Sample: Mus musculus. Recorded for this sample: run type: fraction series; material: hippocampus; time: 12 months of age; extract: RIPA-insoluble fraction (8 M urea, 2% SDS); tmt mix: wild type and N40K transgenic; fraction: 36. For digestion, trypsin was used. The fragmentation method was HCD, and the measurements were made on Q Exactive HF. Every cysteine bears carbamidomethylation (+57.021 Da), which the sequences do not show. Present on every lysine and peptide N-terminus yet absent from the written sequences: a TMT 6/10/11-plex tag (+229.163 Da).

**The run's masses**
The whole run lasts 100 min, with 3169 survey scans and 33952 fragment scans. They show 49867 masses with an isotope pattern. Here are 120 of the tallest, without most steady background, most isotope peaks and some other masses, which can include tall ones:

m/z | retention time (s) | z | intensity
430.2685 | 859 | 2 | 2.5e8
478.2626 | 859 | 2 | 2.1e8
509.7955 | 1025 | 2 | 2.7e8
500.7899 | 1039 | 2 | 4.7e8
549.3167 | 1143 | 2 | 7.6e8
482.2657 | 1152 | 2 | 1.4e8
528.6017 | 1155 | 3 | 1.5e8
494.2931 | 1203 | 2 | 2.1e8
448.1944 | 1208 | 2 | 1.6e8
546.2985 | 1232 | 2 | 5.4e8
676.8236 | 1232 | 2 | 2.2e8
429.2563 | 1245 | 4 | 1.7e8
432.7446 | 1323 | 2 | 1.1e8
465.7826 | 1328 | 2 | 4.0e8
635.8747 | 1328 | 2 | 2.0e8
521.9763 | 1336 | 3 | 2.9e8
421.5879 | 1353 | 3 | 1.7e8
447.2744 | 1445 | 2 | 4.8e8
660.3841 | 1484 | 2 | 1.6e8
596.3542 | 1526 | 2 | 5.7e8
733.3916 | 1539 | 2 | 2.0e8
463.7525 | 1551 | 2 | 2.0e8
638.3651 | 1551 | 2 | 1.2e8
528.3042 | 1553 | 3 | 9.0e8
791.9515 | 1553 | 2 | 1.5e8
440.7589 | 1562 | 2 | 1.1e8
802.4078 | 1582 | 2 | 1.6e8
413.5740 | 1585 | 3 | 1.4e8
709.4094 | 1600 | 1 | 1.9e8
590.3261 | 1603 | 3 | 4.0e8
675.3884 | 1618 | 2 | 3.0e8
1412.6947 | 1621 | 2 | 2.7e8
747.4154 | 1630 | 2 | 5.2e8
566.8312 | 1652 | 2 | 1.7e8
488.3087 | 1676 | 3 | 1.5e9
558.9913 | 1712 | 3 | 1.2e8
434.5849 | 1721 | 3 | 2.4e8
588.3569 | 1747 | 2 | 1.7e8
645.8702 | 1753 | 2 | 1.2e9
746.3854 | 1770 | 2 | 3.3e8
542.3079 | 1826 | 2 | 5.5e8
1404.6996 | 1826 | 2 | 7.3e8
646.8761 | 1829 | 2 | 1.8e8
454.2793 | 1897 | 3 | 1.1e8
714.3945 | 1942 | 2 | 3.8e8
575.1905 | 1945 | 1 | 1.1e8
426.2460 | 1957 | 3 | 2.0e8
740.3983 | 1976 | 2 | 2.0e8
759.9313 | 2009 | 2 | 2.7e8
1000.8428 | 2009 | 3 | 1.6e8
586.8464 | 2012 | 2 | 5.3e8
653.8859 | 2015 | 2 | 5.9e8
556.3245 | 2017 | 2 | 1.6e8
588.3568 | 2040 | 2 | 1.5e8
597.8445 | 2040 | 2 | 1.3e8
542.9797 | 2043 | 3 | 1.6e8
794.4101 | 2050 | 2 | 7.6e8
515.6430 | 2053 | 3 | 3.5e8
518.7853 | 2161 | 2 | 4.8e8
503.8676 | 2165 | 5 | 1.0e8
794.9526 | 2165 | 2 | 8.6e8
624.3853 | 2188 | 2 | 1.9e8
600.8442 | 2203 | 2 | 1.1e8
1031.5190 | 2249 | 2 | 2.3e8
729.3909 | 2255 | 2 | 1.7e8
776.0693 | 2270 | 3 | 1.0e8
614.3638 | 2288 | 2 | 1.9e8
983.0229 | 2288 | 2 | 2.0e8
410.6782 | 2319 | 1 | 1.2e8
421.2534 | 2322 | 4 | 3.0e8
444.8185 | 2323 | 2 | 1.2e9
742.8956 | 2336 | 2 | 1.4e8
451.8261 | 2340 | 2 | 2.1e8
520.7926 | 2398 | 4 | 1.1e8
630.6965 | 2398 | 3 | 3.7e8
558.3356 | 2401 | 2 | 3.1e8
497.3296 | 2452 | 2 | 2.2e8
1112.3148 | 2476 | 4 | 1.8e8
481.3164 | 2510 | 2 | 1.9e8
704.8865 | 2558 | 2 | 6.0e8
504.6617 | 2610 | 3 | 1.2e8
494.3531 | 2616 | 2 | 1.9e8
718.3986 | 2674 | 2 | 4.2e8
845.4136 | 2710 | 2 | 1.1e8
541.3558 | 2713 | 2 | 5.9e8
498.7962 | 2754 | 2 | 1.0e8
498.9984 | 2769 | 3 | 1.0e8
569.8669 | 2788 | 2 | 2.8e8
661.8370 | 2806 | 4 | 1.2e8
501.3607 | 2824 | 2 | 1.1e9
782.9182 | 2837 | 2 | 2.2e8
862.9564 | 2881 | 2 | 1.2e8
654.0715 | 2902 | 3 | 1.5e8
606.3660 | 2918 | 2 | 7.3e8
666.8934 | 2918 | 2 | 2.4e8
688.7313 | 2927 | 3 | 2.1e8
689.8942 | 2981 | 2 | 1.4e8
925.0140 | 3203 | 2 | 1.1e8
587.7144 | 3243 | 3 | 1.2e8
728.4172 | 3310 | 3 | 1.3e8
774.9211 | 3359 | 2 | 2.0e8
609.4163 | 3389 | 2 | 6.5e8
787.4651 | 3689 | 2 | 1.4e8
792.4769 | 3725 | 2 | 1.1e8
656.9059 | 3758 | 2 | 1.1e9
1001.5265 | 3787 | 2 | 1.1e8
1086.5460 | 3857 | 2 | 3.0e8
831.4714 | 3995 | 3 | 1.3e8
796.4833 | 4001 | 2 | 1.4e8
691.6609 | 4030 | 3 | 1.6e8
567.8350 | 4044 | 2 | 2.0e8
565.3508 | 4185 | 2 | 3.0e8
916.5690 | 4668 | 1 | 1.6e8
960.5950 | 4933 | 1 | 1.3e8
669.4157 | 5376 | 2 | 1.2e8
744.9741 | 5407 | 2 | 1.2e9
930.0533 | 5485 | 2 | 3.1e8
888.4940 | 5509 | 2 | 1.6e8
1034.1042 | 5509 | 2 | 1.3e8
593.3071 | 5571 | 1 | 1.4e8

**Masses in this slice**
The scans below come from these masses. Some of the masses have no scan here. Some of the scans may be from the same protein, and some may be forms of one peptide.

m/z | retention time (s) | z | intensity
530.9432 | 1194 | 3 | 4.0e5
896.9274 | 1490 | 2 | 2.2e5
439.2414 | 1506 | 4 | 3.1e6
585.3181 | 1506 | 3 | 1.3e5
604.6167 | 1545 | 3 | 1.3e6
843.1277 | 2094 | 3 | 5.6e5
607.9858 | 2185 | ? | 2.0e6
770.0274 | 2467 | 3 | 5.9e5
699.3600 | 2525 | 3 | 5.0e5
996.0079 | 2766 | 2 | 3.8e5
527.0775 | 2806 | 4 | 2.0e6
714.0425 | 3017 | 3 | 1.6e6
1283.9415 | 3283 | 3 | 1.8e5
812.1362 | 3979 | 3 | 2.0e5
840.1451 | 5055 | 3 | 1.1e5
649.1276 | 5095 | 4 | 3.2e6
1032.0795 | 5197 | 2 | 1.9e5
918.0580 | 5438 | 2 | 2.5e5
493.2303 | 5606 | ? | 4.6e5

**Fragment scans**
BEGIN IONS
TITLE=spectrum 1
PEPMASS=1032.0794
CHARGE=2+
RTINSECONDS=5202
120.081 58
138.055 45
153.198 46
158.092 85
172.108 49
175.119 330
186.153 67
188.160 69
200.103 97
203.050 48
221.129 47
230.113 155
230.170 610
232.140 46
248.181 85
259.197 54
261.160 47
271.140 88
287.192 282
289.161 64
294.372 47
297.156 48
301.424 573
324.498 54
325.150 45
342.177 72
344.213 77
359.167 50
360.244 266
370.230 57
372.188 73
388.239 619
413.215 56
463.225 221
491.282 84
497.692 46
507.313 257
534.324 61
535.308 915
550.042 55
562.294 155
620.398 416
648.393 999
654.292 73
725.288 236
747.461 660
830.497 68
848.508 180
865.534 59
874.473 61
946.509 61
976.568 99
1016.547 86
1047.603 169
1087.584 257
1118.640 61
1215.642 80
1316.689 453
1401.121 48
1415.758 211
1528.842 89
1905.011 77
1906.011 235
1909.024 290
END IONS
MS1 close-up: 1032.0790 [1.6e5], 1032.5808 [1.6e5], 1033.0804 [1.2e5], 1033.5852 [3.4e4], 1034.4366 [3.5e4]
Peaks accounted for:
y1 +R	175.119
y2 +G	232.140
y3 +G	289.161
y5 +SS	463.225
y6 +V	562.294
y9 +QAL	874.473
y11 +AA	1016.547
y12 +A	1087.584
y13 +Q	1215.642
y14 +T	1316.689
y15 +V	1415.758
y16 +L	1528.842
b1 +G	287.192
b2 +T	388.239
b3 +F	535.308
b4 +L	648.393
b5 +V	747.461
b6 +T	848.508
b7 +Q	976.568
b8 +A	1047.603
b9 +A	1118.640
y1-NH3	158.092
y4-NH3	359.167
b2-H2O	370.230
b6-H2O	830.497
a1	259.197
a2	360.244
a3	507.313
a4	620.398
internal QA-CO	172.108
internal QA	200.103
internal TQ	230.113
internal FL	261.160
internal QAA	271.140
internal QAAA	342.177
internal TQAA	372.188
imm F	120.081
tag ion	230.170
Sequence: GTFLVTQAAAQALVSSGGR (99%)

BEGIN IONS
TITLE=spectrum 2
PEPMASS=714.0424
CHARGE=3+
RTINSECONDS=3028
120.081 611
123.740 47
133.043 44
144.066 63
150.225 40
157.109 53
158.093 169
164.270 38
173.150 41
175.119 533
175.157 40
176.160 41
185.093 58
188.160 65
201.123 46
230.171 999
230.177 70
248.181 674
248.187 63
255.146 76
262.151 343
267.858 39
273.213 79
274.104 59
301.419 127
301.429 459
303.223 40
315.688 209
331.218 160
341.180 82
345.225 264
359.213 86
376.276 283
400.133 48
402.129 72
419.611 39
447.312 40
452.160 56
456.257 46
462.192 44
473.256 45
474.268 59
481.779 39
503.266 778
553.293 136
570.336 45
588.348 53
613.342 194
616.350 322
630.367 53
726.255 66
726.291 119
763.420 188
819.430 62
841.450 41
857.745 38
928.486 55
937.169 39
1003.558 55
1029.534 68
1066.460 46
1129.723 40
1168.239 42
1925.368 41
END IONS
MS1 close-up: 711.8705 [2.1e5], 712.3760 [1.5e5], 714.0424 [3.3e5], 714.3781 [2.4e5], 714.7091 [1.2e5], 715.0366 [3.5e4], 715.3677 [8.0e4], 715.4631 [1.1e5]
Peaks accounted for:
y1 +R	175.119
y3 +GL	345.225
y4 +E	474.268
y5 +R	630.367
y5^2	315.688
y8^2 +SID	473.256
y14^2	819.430
b1 +T	331.218
b3 +GD	503.266
b4 +I	616.350
b5 +F	763.420
y1-H2O	157.109
y1-NH3	158.093
y4-H2O	456.257
y5-NH3	613.342
y7-NH3	841.450
y8-NH3	928.486
y9-NH3	1029.534
a1	303.223
internal SI	201.123
imm F	120.081
tag ion	230.171
Sequence: TGDIFTTETSIDREGLR (99%)

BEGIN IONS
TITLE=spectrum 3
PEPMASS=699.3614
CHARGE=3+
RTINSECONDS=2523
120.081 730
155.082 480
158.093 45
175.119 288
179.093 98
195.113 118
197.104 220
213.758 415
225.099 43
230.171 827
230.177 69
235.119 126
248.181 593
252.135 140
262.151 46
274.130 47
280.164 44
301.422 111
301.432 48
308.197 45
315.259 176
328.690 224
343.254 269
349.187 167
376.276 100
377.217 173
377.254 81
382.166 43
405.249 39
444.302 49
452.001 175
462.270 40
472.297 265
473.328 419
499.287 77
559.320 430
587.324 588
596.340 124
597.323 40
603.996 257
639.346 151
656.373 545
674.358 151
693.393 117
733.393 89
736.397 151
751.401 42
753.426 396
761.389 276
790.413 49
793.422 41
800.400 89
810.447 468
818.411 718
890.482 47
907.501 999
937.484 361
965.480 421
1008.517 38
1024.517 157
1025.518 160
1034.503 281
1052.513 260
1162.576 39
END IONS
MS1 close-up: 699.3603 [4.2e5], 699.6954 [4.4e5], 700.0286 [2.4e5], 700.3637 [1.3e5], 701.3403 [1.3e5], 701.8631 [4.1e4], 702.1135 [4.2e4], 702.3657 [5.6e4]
Peaks accounted for:
y1 +R	175.119
y2 +S	262.151
y3 +S	349.187
y4 +L	462.270
y5 +P	559.320
y5^2	280.164
y6 +P	656.373
y6^2	328.690
y7 +P	753.426
y7^2	377.217
y8 +G	810.447
y9 +P	907.501
b1 +I	343.254
b2 +E	472.297
b3 +D	587.324
b4 +S	674.358
b5 +S	761.389
b6 +G	818.411
b7 +F	965.480
b8 +S	1052.513
y1-NH3	158.093
y6-NH3	639.346
y7-NH3	736.397
y8-NH3	793.422
y9-NH3	890.482
b6-H2O	800.400
b8-H2O	1034.503
a1	315.259
a2	444.302
a5	733.393
a6	790.413
a7	937.484
a8	1024.517
internal PG	155.082
internal PP	195.113
internal SH-CO	197.104
internal SH	225.099
internal HP	235.119
internal PGP	252.135
internal PPL	308.197
internal PPPL	405.249
imm F	120.081
tag ion	230.171
a8+i	1025.518
Sequence: IEDSSGFSHPGPPPLSSR (99%)

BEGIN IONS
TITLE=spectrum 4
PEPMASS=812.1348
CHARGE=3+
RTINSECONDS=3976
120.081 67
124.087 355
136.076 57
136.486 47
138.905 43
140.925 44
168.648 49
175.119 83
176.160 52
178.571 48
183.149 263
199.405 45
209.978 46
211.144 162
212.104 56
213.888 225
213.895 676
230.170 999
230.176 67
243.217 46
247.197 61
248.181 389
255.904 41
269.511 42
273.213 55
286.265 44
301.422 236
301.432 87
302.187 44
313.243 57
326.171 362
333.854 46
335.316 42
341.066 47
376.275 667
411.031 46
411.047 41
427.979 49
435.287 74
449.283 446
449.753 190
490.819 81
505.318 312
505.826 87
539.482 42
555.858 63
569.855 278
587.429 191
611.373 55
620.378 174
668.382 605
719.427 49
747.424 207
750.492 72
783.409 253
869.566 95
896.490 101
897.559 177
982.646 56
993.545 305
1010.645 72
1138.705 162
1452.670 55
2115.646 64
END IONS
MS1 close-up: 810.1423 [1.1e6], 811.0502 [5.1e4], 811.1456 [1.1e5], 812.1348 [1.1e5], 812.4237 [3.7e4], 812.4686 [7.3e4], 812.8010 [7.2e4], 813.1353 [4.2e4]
Peaks accounted for:
y1 +K	376.275
y2 +E	505.318
y3 +Y	668.382
y4 +D	783.409
y5 +L	896.490
y6 +P	993.545
b1 +K	587.429
b2 +Y	750.492
b3 +F	897.559
b3^2	449.283
b4 +L	1010.645
b4^2	505.826
b5 +Q	1138.705
b5^2	569.855
b6^2 +T	620.378
b6-H2O^2	611.373
a3	869.566
a4	982.646
internal PL-CO	183.149
internal PL	211.144
internal PLD	326.171
imm F	120.081
imm Y	136.076
tag ion	230.170
Sequence: KYFLQTTTPLDYEK (99%)

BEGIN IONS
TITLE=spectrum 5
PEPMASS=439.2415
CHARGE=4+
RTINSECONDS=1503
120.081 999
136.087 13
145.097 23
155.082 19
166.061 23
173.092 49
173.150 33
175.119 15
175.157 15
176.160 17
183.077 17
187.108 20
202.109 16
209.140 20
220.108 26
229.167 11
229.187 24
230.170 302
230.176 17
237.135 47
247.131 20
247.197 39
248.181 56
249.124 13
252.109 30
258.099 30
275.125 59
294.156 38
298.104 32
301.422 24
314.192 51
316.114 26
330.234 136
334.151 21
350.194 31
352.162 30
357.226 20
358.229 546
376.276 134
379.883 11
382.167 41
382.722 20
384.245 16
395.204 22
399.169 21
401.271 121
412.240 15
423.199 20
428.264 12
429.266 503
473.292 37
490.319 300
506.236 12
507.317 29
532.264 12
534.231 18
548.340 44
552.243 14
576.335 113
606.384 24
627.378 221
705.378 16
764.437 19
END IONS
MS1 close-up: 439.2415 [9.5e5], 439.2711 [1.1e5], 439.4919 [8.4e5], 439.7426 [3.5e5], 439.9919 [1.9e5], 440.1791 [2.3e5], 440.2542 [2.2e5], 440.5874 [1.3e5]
Peaks accounted for:
y1 +K	376.276
y2 +N	490.319
y3 +H	627.378
y3^2	314.192
y4 +H	764.437
y4^2	382.722
b1 +Q	358.229
b2 +A	429.266
b3 +F	576.335
b4 +E	705.378
y2-NH3	473.292
b2-NH3	412.240
a1	330.234
a2	401.271
a3	548.340
internal VH-CO	209.140
internal VH	237.135
internal HH-CO	247.131
internal HN	252.109
internal HH	275.125
internal EAD-H2O	298.104
internal EAD	316.114
internal DVH	352.162
internal ADVH	423.199
imm F	120.081
tag ion	230.170
Sequence: QAFEADVHHNK (99%)

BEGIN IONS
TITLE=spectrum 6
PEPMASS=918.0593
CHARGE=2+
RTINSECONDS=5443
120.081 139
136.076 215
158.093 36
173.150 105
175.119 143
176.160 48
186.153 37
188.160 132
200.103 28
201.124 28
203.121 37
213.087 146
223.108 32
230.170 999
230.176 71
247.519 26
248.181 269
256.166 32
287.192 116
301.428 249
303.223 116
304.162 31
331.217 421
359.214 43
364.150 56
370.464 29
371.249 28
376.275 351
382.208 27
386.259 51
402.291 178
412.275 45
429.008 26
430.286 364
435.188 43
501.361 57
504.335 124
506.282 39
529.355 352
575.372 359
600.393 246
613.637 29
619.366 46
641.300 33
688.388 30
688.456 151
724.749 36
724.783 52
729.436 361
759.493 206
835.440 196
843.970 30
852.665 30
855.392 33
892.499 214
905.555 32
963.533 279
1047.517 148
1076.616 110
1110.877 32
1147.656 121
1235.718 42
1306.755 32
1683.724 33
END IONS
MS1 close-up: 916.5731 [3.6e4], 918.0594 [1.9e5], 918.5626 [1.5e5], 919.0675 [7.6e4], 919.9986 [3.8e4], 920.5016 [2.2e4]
Peaks accounted for:
y1 +K	376.275
y2 +Q	504.335
y3 +A	575.372
y4 +L	688.456
y5 +A	759.493
y9	1235.718
y10 +A	1306.755
b1 +T	331.217
b2 +V	430.286
b3 +V	529.355
b4 +A	600.393
b5 +E	729.436
b6 +Y	892.499
b7 +A	963.533
b8 +I	1076.616
b9 +A	1147.656
b2-H2O	412.275
a1	303.223
a2	402.291
a3	501.361
internal AQ	200.103
internal AIA	256.166
internal AEY	364.150
internal AEYA	435.188
imm Y	136.076
tag ion	230.170
Sequence: TVVAEYAIALAQK (99%)

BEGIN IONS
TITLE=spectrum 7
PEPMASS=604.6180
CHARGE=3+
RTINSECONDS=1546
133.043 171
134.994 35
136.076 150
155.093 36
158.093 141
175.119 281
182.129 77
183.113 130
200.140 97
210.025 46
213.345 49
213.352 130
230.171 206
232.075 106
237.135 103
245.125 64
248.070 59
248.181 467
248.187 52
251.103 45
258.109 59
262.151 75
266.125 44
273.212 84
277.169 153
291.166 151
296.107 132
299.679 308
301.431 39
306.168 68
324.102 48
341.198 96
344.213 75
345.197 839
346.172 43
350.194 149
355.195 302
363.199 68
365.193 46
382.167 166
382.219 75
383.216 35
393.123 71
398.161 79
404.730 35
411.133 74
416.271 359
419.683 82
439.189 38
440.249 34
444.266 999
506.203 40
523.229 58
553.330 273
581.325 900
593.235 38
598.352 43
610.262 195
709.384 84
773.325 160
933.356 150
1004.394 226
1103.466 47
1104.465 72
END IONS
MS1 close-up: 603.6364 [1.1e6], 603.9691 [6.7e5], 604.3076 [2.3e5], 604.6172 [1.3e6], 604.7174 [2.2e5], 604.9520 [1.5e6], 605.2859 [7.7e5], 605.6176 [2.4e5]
Peaks accounted for:
y1 +R	175.119
y2 +S	262.151
y3 +T	363.199
y4 +C	523.229
y5 +S	610.262
y6 +Y	773.325
y7 +C	933.356
y8 +A	1004.394
y9 +V	1103.466
b1 +D	345.197
b2 +V	444.266
b3 +H	581.325
b3^2	291.166
b4 +Q	709.384
b4^2	355.195
b5^2 +V	404.730
b6^2 +A	440.249
y1-NH3	158.093
y2-NH3	245.125
y3-NH3	346.172
y4-NH3	506.203
y5-NH3	593.235
a2	416.271
a3	553.330
internal AC	232.075
internal VH	237.135
internal SC	248.070
internal YS	251.103
internal HQ	266.125
internal CY-CO	296.107
internal CY	324.102
internal VHQ	365.193
internal CYS-H2O	393.123
internal CYS	411.133
imm C(cam)	133.043
imm Y	136.076
tag ion	230.171
Sequence: DVHQVACYSCTSR (99%)

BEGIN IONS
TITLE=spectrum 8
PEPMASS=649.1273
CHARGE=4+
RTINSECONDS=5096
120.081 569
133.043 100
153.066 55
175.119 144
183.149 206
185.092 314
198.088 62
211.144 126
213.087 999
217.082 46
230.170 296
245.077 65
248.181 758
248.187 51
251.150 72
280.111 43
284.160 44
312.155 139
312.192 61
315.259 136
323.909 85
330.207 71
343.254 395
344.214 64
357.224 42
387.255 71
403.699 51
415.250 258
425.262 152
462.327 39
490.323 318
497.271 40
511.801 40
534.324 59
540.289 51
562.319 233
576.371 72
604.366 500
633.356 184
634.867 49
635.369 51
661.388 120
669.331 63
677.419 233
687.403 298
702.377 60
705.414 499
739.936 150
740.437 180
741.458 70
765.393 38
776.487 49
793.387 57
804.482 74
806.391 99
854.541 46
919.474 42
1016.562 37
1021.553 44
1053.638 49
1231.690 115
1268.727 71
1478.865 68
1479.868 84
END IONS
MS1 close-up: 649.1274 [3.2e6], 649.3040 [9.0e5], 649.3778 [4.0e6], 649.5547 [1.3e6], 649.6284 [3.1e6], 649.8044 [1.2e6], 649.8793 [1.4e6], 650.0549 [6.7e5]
Peaks accounted for: none made
Sequence: unassigned
A peptide near this m/z would explain some peaks: NAFACFDEEASGFIHEDHLR, 4+, precursor 649.31. Ions: y1 175.119, b2 415.250, y3 425.262, y4 540.289, b3 562.319, b4 633.356, y5 669.331, b5 793.387, y6 806.391, y7 919.474

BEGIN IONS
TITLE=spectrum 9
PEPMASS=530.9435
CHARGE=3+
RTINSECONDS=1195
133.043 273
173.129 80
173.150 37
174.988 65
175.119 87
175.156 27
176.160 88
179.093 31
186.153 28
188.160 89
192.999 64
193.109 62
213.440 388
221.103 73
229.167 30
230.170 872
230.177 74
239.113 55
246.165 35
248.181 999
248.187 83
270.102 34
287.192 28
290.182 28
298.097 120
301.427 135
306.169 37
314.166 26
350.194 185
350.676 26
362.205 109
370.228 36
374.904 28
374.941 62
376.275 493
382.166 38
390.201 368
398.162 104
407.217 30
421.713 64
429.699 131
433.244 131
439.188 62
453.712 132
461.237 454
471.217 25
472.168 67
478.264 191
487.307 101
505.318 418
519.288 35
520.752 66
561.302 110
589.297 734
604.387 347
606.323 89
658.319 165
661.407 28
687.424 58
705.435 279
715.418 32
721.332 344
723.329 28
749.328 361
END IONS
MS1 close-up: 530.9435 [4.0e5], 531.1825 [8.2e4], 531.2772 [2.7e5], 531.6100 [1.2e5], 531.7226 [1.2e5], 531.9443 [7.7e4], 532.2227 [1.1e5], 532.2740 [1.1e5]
Peaks accounted for:
y1 +K	376.275
y2 +E	505.318
y3 +V	604.387
y4 +T	705.435
b1 +C	390.201
b2 +A	461.237
b3 +Q	589.297
b4 +C	749.328
y2-H2O	487.307
y4-H2O	687.424
a1	362.205
a2	433.244
a3	561.302
a4	721.332
internal HT-H2O	221.103
internal HT	239.113
internal CH-CO	270.102
internal CH	298.097
imm C(cam)	133.043
tag ion	230.170
Sequence: CAQCHTVEK (99%)

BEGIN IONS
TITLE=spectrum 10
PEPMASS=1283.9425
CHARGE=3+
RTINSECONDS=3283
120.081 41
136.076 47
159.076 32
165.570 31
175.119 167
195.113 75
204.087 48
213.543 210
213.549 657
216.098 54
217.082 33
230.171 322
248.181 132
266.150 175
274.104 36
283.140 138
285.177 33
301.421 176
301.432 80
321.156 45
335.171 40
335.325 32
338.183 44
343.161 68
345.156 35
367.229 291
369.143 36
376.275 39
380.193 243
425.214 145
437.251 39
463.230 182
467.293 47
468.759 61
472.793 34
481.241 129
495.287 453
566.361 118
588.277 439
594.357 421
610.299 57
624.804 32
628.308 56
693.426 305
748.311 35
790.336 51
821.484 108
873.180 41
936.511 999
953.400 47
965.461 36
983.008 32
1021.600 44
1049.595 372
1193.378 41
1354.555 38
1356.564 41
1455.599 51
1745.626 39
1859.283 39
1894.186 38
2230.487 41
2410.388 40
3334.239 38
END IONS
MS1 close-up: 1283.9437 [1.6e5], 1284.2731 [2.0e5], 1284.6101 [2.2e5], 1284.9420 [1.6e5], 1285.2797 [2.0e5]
Peaks accounted for:
y1 +R	175.119
y2 +Y	338.183
y3 +S	425.214
y4 +Y	588.277
y6 +SD	790.336
y7 +Y	953.400
y11	1354.555
y12 +T	1455.599
b1 +H	367.229
b2 +Q	495.287
b3 +V	594.357
b4 +V	693.426
b5 +Q	821.484
b6 +D	936.511
b6^2	468.759
b7 +L	1049.595
y2-NH3	321.156
a2	467.293
a3	566.361
a7	1021.600
internal GT	159.076
internal PP	195.113
internal NT	216.098
internal DT	217.082
internal PPA	266.150
internal TGD	274.104
internal PAN	283.140
internal VQD	343.161
internal PPAN	380.193
internal PPANT	481.241
internal PPANTF	628.308
imm F	120.081
imm Y	136.076
tag ion	230.171
Sequence: HQVVQDLPPANTFVGTGDTTSTGSEQYSDYSYR (90%)

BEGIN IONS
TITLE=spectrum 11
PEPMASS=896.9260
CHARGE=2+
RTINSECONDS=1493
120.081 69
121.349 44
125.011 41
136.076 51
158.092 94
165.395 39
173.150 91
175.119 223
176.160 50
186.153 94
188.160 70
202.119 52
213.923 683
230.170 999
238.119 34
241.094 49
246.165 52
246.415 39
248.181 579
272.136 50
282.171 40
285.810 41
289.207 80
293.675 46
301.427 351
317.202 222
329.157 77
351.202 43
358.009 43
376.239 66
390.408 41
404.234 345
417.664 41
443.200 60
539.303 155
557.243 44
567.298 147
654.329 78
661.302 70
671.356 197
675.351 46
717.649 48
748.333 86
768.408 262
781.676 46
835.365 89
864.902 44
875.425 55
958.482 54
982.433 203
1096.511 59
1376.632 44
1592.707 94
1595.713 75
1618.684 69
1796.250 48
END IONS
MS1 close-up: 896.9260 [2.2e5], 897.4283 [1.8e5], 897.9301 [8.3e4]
Peaks accounted for:
y1 +R	175.119
y9	661.302
y10 +S	748.333
y11 +S	835.365
y12 +F	982.433
b1 +S	317.202
b2 +S	404.234
b3 +Y	567.298
b4 +S	654.329
y1-NH3	158.092
y3-NH3	272.136
y4-NH3	329.157
y6-NH3	443.200
y8-NH3	557.243
a1	289.207
a2	376.239
a3	539.303
imm F	120.081
imm Y	136.076
tag ion	230.170
Sequence: SSYSRFSSSGGGGGGGR picked at isotope +1 (90%)

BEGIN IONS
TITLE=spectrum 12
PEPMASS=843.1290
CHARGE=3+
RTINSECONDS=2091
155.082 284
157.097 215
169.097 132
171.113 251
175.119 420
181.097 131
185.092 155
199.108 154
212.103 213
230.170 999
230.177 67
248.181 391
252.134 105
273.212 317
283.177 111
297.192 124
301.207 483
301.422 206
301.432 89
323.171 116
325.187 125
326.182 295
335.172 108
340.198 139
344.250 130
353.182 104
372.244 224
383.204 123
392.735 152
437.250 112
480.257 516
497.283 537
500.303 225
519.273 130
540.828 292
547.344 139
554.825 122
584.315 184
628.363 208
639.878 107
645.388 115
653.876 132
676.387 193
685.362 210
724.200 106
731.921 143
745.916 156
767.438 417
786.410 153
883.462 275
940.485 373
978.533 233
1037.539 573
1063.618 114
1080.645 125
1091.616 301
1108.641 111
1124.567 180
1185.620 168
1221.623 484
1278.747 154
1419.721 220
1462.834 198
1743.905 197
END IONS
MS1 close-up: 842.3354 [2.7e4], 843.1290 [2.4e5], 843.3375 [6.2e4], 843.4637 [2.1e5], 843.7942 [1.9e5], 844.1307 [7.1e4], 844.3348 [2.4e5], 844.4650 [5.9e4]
Peaks accounted for:
y1 +R	175.119
y5	497.283
y6 +S	584.315
y7 +T	685.362
y8 +T	786.410
y9 +P	883.462
y10 +G	940.485
y11 +P	1037.539
y11^2	519.273
y12 +S	1124.567
y13 +P	1221.623
y15 +PT	1419.721
y19	1743.905
b1 +A	301.207
b2 +A	372.244
b3 +Q	500.303
b5 +GA	628.363
b6^2 +R	392.735
b10	1108.641
b10^2	554.825
b12^2 +PT	653.876
b14^2 +PS	745.916
y3-NH3	326.182
y4-NH3	383.204
y5-NH3	480.257
b6-NH3	767.438
b9-NH3	978.533
b10-NH3	1091.616
a1	273.212
a2	344.250
a10	1080.645
internal PG	155.082
internal PS-CO	157.097
internal PA	169.097
internal GL	171.113
internal PT-H2O	181.097
internal PS	185.092
internal PT	199.108
internal PGG	212.103
internal PGP	252.134
internal PGPA	323.171
internal PGGL	325.187
internal PGPT	353.182
tag ion	230.170
Sequence: AAQGARPGGLPTPSPGPTTSPGPAR (99%)

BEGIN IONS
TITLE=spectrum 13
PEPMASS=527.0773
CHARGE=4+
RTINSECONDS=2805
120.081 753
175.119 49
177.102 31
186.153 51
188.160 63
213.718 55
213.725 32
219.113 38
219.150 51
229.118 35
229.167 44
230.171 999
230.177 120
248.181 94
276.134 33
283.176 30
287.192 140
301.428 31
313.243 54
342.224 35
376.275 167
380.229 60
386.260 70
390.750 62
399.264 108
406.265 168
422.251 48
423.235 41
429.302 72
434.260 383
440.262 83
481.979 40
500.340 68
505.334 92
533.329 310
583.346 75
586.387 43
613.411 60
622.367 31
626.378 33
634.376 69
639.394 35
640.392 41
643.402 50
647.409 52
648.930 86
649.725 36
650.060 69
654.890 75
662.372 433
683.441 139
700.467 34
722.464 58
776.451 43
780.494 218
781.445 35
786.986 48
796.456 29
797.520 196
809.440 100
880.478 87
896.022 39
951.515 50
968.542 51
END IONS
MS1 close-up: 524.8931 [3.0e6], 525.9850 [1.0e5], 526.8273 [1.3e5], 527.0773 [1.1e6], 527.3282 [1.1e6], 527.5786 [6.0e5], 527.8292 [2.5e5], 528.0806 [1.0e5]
Peaks accounted for:
y1 +K	376.275
y4 +PAR	700.467
y5 +P	797.520
y5^2	399.264
y7^2 +AK	613.411
y8^2 +A	648.930
y9^2 +F	722.464
y9^3	481.979
y10^2 +E	786.986
b1 +G	287.192
b2 +F	434.260
b3 +V	533.329
b4 +E	662.372
b5 +F	809.440
b6 +A	880.478
b7 +A	951.515
b8^2 +K	654.890
y3-NH3	586.387
y4-NH3	683.441
y4-NH3^2	342.224
y5-NH3	780.494
y5-NH3^2	390.750
a2	406.265
a3	505.334
a4	634.376
a5	781.445
internal FA	219.113
internal VE	229.118
internal PPAR	422.251
internal AK	429.302
internal AAK	500.340
internal FAAK	647.409
imm F	120.081
tag ion	230.171
Sequence: GFVEFAAKPPARK (99%)

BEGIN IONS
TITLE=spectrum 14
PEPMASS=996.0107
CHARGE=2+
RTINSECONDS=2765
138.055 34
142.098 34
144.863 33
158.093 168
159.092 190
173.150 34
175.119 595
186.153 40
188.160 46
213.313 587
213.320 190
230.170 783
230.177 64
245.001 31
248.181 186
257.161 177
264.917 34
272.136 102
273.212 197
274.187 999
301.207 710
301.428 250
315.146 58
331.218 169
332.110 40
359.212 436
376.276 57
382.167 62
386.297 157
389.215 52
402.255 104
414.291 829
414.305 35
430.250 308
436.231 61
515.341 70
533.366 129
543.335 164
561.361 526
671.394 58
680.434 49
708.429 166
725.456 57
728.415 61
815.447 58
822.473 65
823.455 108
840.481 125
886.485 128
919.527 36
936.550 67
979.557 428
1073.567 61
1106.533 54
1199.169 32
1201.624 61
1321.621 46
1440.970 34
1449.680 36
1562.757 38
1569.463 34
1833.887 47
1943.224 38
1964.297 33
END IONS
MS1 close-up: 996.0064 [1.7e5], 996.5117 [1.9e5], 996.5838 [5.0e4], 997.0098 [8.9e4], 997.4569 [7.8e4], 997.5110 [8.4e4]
Peaks accounted for:
y1 +R	175.119
y2 +V	274.187
y3 +D	389.215
b1 +E	359.212
b2 +A	430.250
b3 +L	543.335
b4 +Q	671.394
b5 +G	728.415
b6 +S	815.447
b7 +A	886.485
y1-NH3	158.093
y2-NH3	257.161
a1	331.218
a2	402.255
a3	515.341
internal SED	332.110
imm W	159.092
tag ion	230.170
Sequence: EALQGSAWQVSSEDVR (99%)

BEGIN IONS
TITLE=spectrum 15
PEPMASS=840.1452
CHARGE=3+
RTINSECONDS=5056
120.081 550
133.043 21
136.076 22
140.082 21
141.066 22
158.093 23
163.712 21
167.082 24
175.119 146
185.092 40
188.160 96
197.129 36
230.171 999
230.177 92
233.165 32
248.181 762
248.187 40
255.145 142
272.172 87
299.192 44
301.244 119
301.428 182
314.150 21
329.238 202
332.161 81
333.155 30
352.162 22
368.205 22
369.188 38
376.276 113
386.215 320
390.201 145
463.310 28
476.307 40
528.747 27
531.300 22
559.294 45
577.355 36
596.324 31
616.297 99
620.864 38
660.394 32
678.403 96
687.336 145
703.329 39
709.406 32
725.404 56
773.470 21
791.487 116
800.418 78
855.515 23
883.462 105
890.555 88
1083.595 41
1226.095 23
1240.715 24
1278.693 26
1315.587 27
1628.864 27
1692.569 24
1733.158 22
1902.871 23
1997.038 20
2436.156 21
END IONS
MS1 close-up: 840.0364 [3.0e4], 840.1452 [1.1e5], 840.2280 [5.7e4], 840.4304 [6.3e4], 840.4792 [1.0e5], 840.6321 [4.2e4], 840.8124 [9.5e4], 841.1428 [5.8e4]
Peaks accounted for:
y1 +R	175.119
y2 +P	272.172
y3 +N	386.215
y6 +VSD	687.336
y8 +PV	883.462
y9 +K	1240.715
y9^2	620.864
y12 +LCD	1628.864
b1 +V	329.238
b2 +F	476.307
b3 +T	577.355
b4 +T	678.403
b5 +L	791.487
b6 +V	890.555
b9 +LCD	1278.693
y1-NH3	158.093
y2-NH3	255.145
y3-H2O	368.205
y3-NH3	369.188
b4-H2O	660.394
b5-H2O	773.470
a1	301.244
internal PV	197.129
imm F	120.081
imm C(cam)	133.043
tag ion	230.171
Sequence: VFTTLVLCDKPVVSDNPR (99%)

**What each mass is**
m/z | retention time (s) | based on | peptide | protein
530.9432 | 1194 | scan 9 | CAQCHTVEK | Cycs (or a close relative)
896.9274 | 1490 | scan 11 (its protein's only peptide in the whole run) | SSYSRFSSSGGGGGGGR picked at isotope +1 | KRT9 of Homo sapiens (or a close relative), a contaminant (rests on one peptide)
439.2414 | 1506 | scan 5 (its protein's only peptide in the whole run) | QAFEADVHHNK | Mpp3 (rests on one peptide)
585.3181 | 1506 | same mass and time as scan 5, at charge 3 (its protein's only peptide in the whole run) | QAFEADVHHNK | Mpp3 (rests on one peptide)
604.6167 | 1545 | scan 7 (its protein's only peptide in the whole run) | DVHQVACYSCTSR | Klhl22 (rests on one peptide)
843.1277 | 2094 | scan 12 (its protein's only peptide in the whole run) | AAQGARPGGLPTPSPGPTTSPGPAR | Ttc9b (rests on one peptide)
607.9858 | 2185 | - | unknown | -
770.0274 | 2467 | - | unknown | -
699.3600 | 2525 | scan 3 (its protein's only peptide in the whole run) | IEDSSGFSHPGPPPLSSR | Tcf25 (rests on one peptide)
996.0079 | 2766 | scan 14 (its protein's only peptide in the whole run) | EALQGSAWQVSSEDVR | Las1l (rests on one peptide)
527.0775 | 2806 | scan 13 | GFVEFAAKPPARK | Pspc1
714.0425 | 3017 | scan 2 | TGDIFTTETSIDREGLR | Pcdh1
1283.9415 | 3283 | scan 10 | HQVVQDLPPANTFVGTGDTTSTGSEQYSDYSYR | Pcdh1
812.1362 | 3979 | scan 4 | KYFLQTTTPLDYEK | Pcdh1
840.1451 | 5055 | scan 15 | VFTTLVLCDKPVVSDNPR | Skic2
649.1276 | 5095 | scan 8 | unknown | -
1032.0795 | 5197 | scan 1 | GTFLVTQAAAQALVSSGGR | Hsd17b8
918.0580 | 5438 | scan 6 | TVVAEYAIALAQK | Skic2
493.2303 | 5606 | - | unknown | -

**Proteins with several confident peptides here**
- Scans 2, 4 and 10: 3 peptides of Protocadherin 1 (Pcdh1, Q8CFX3). These scans cover residues 83-99, 433-446 and 969-1001 of its 1038 residues.
- Scans 6 and 15: 2 peptides of Superkiller complex protein 2 (Skic2, Q6NZR5). These scans cover residues 336-348 and 867-884 of its 1244 residues.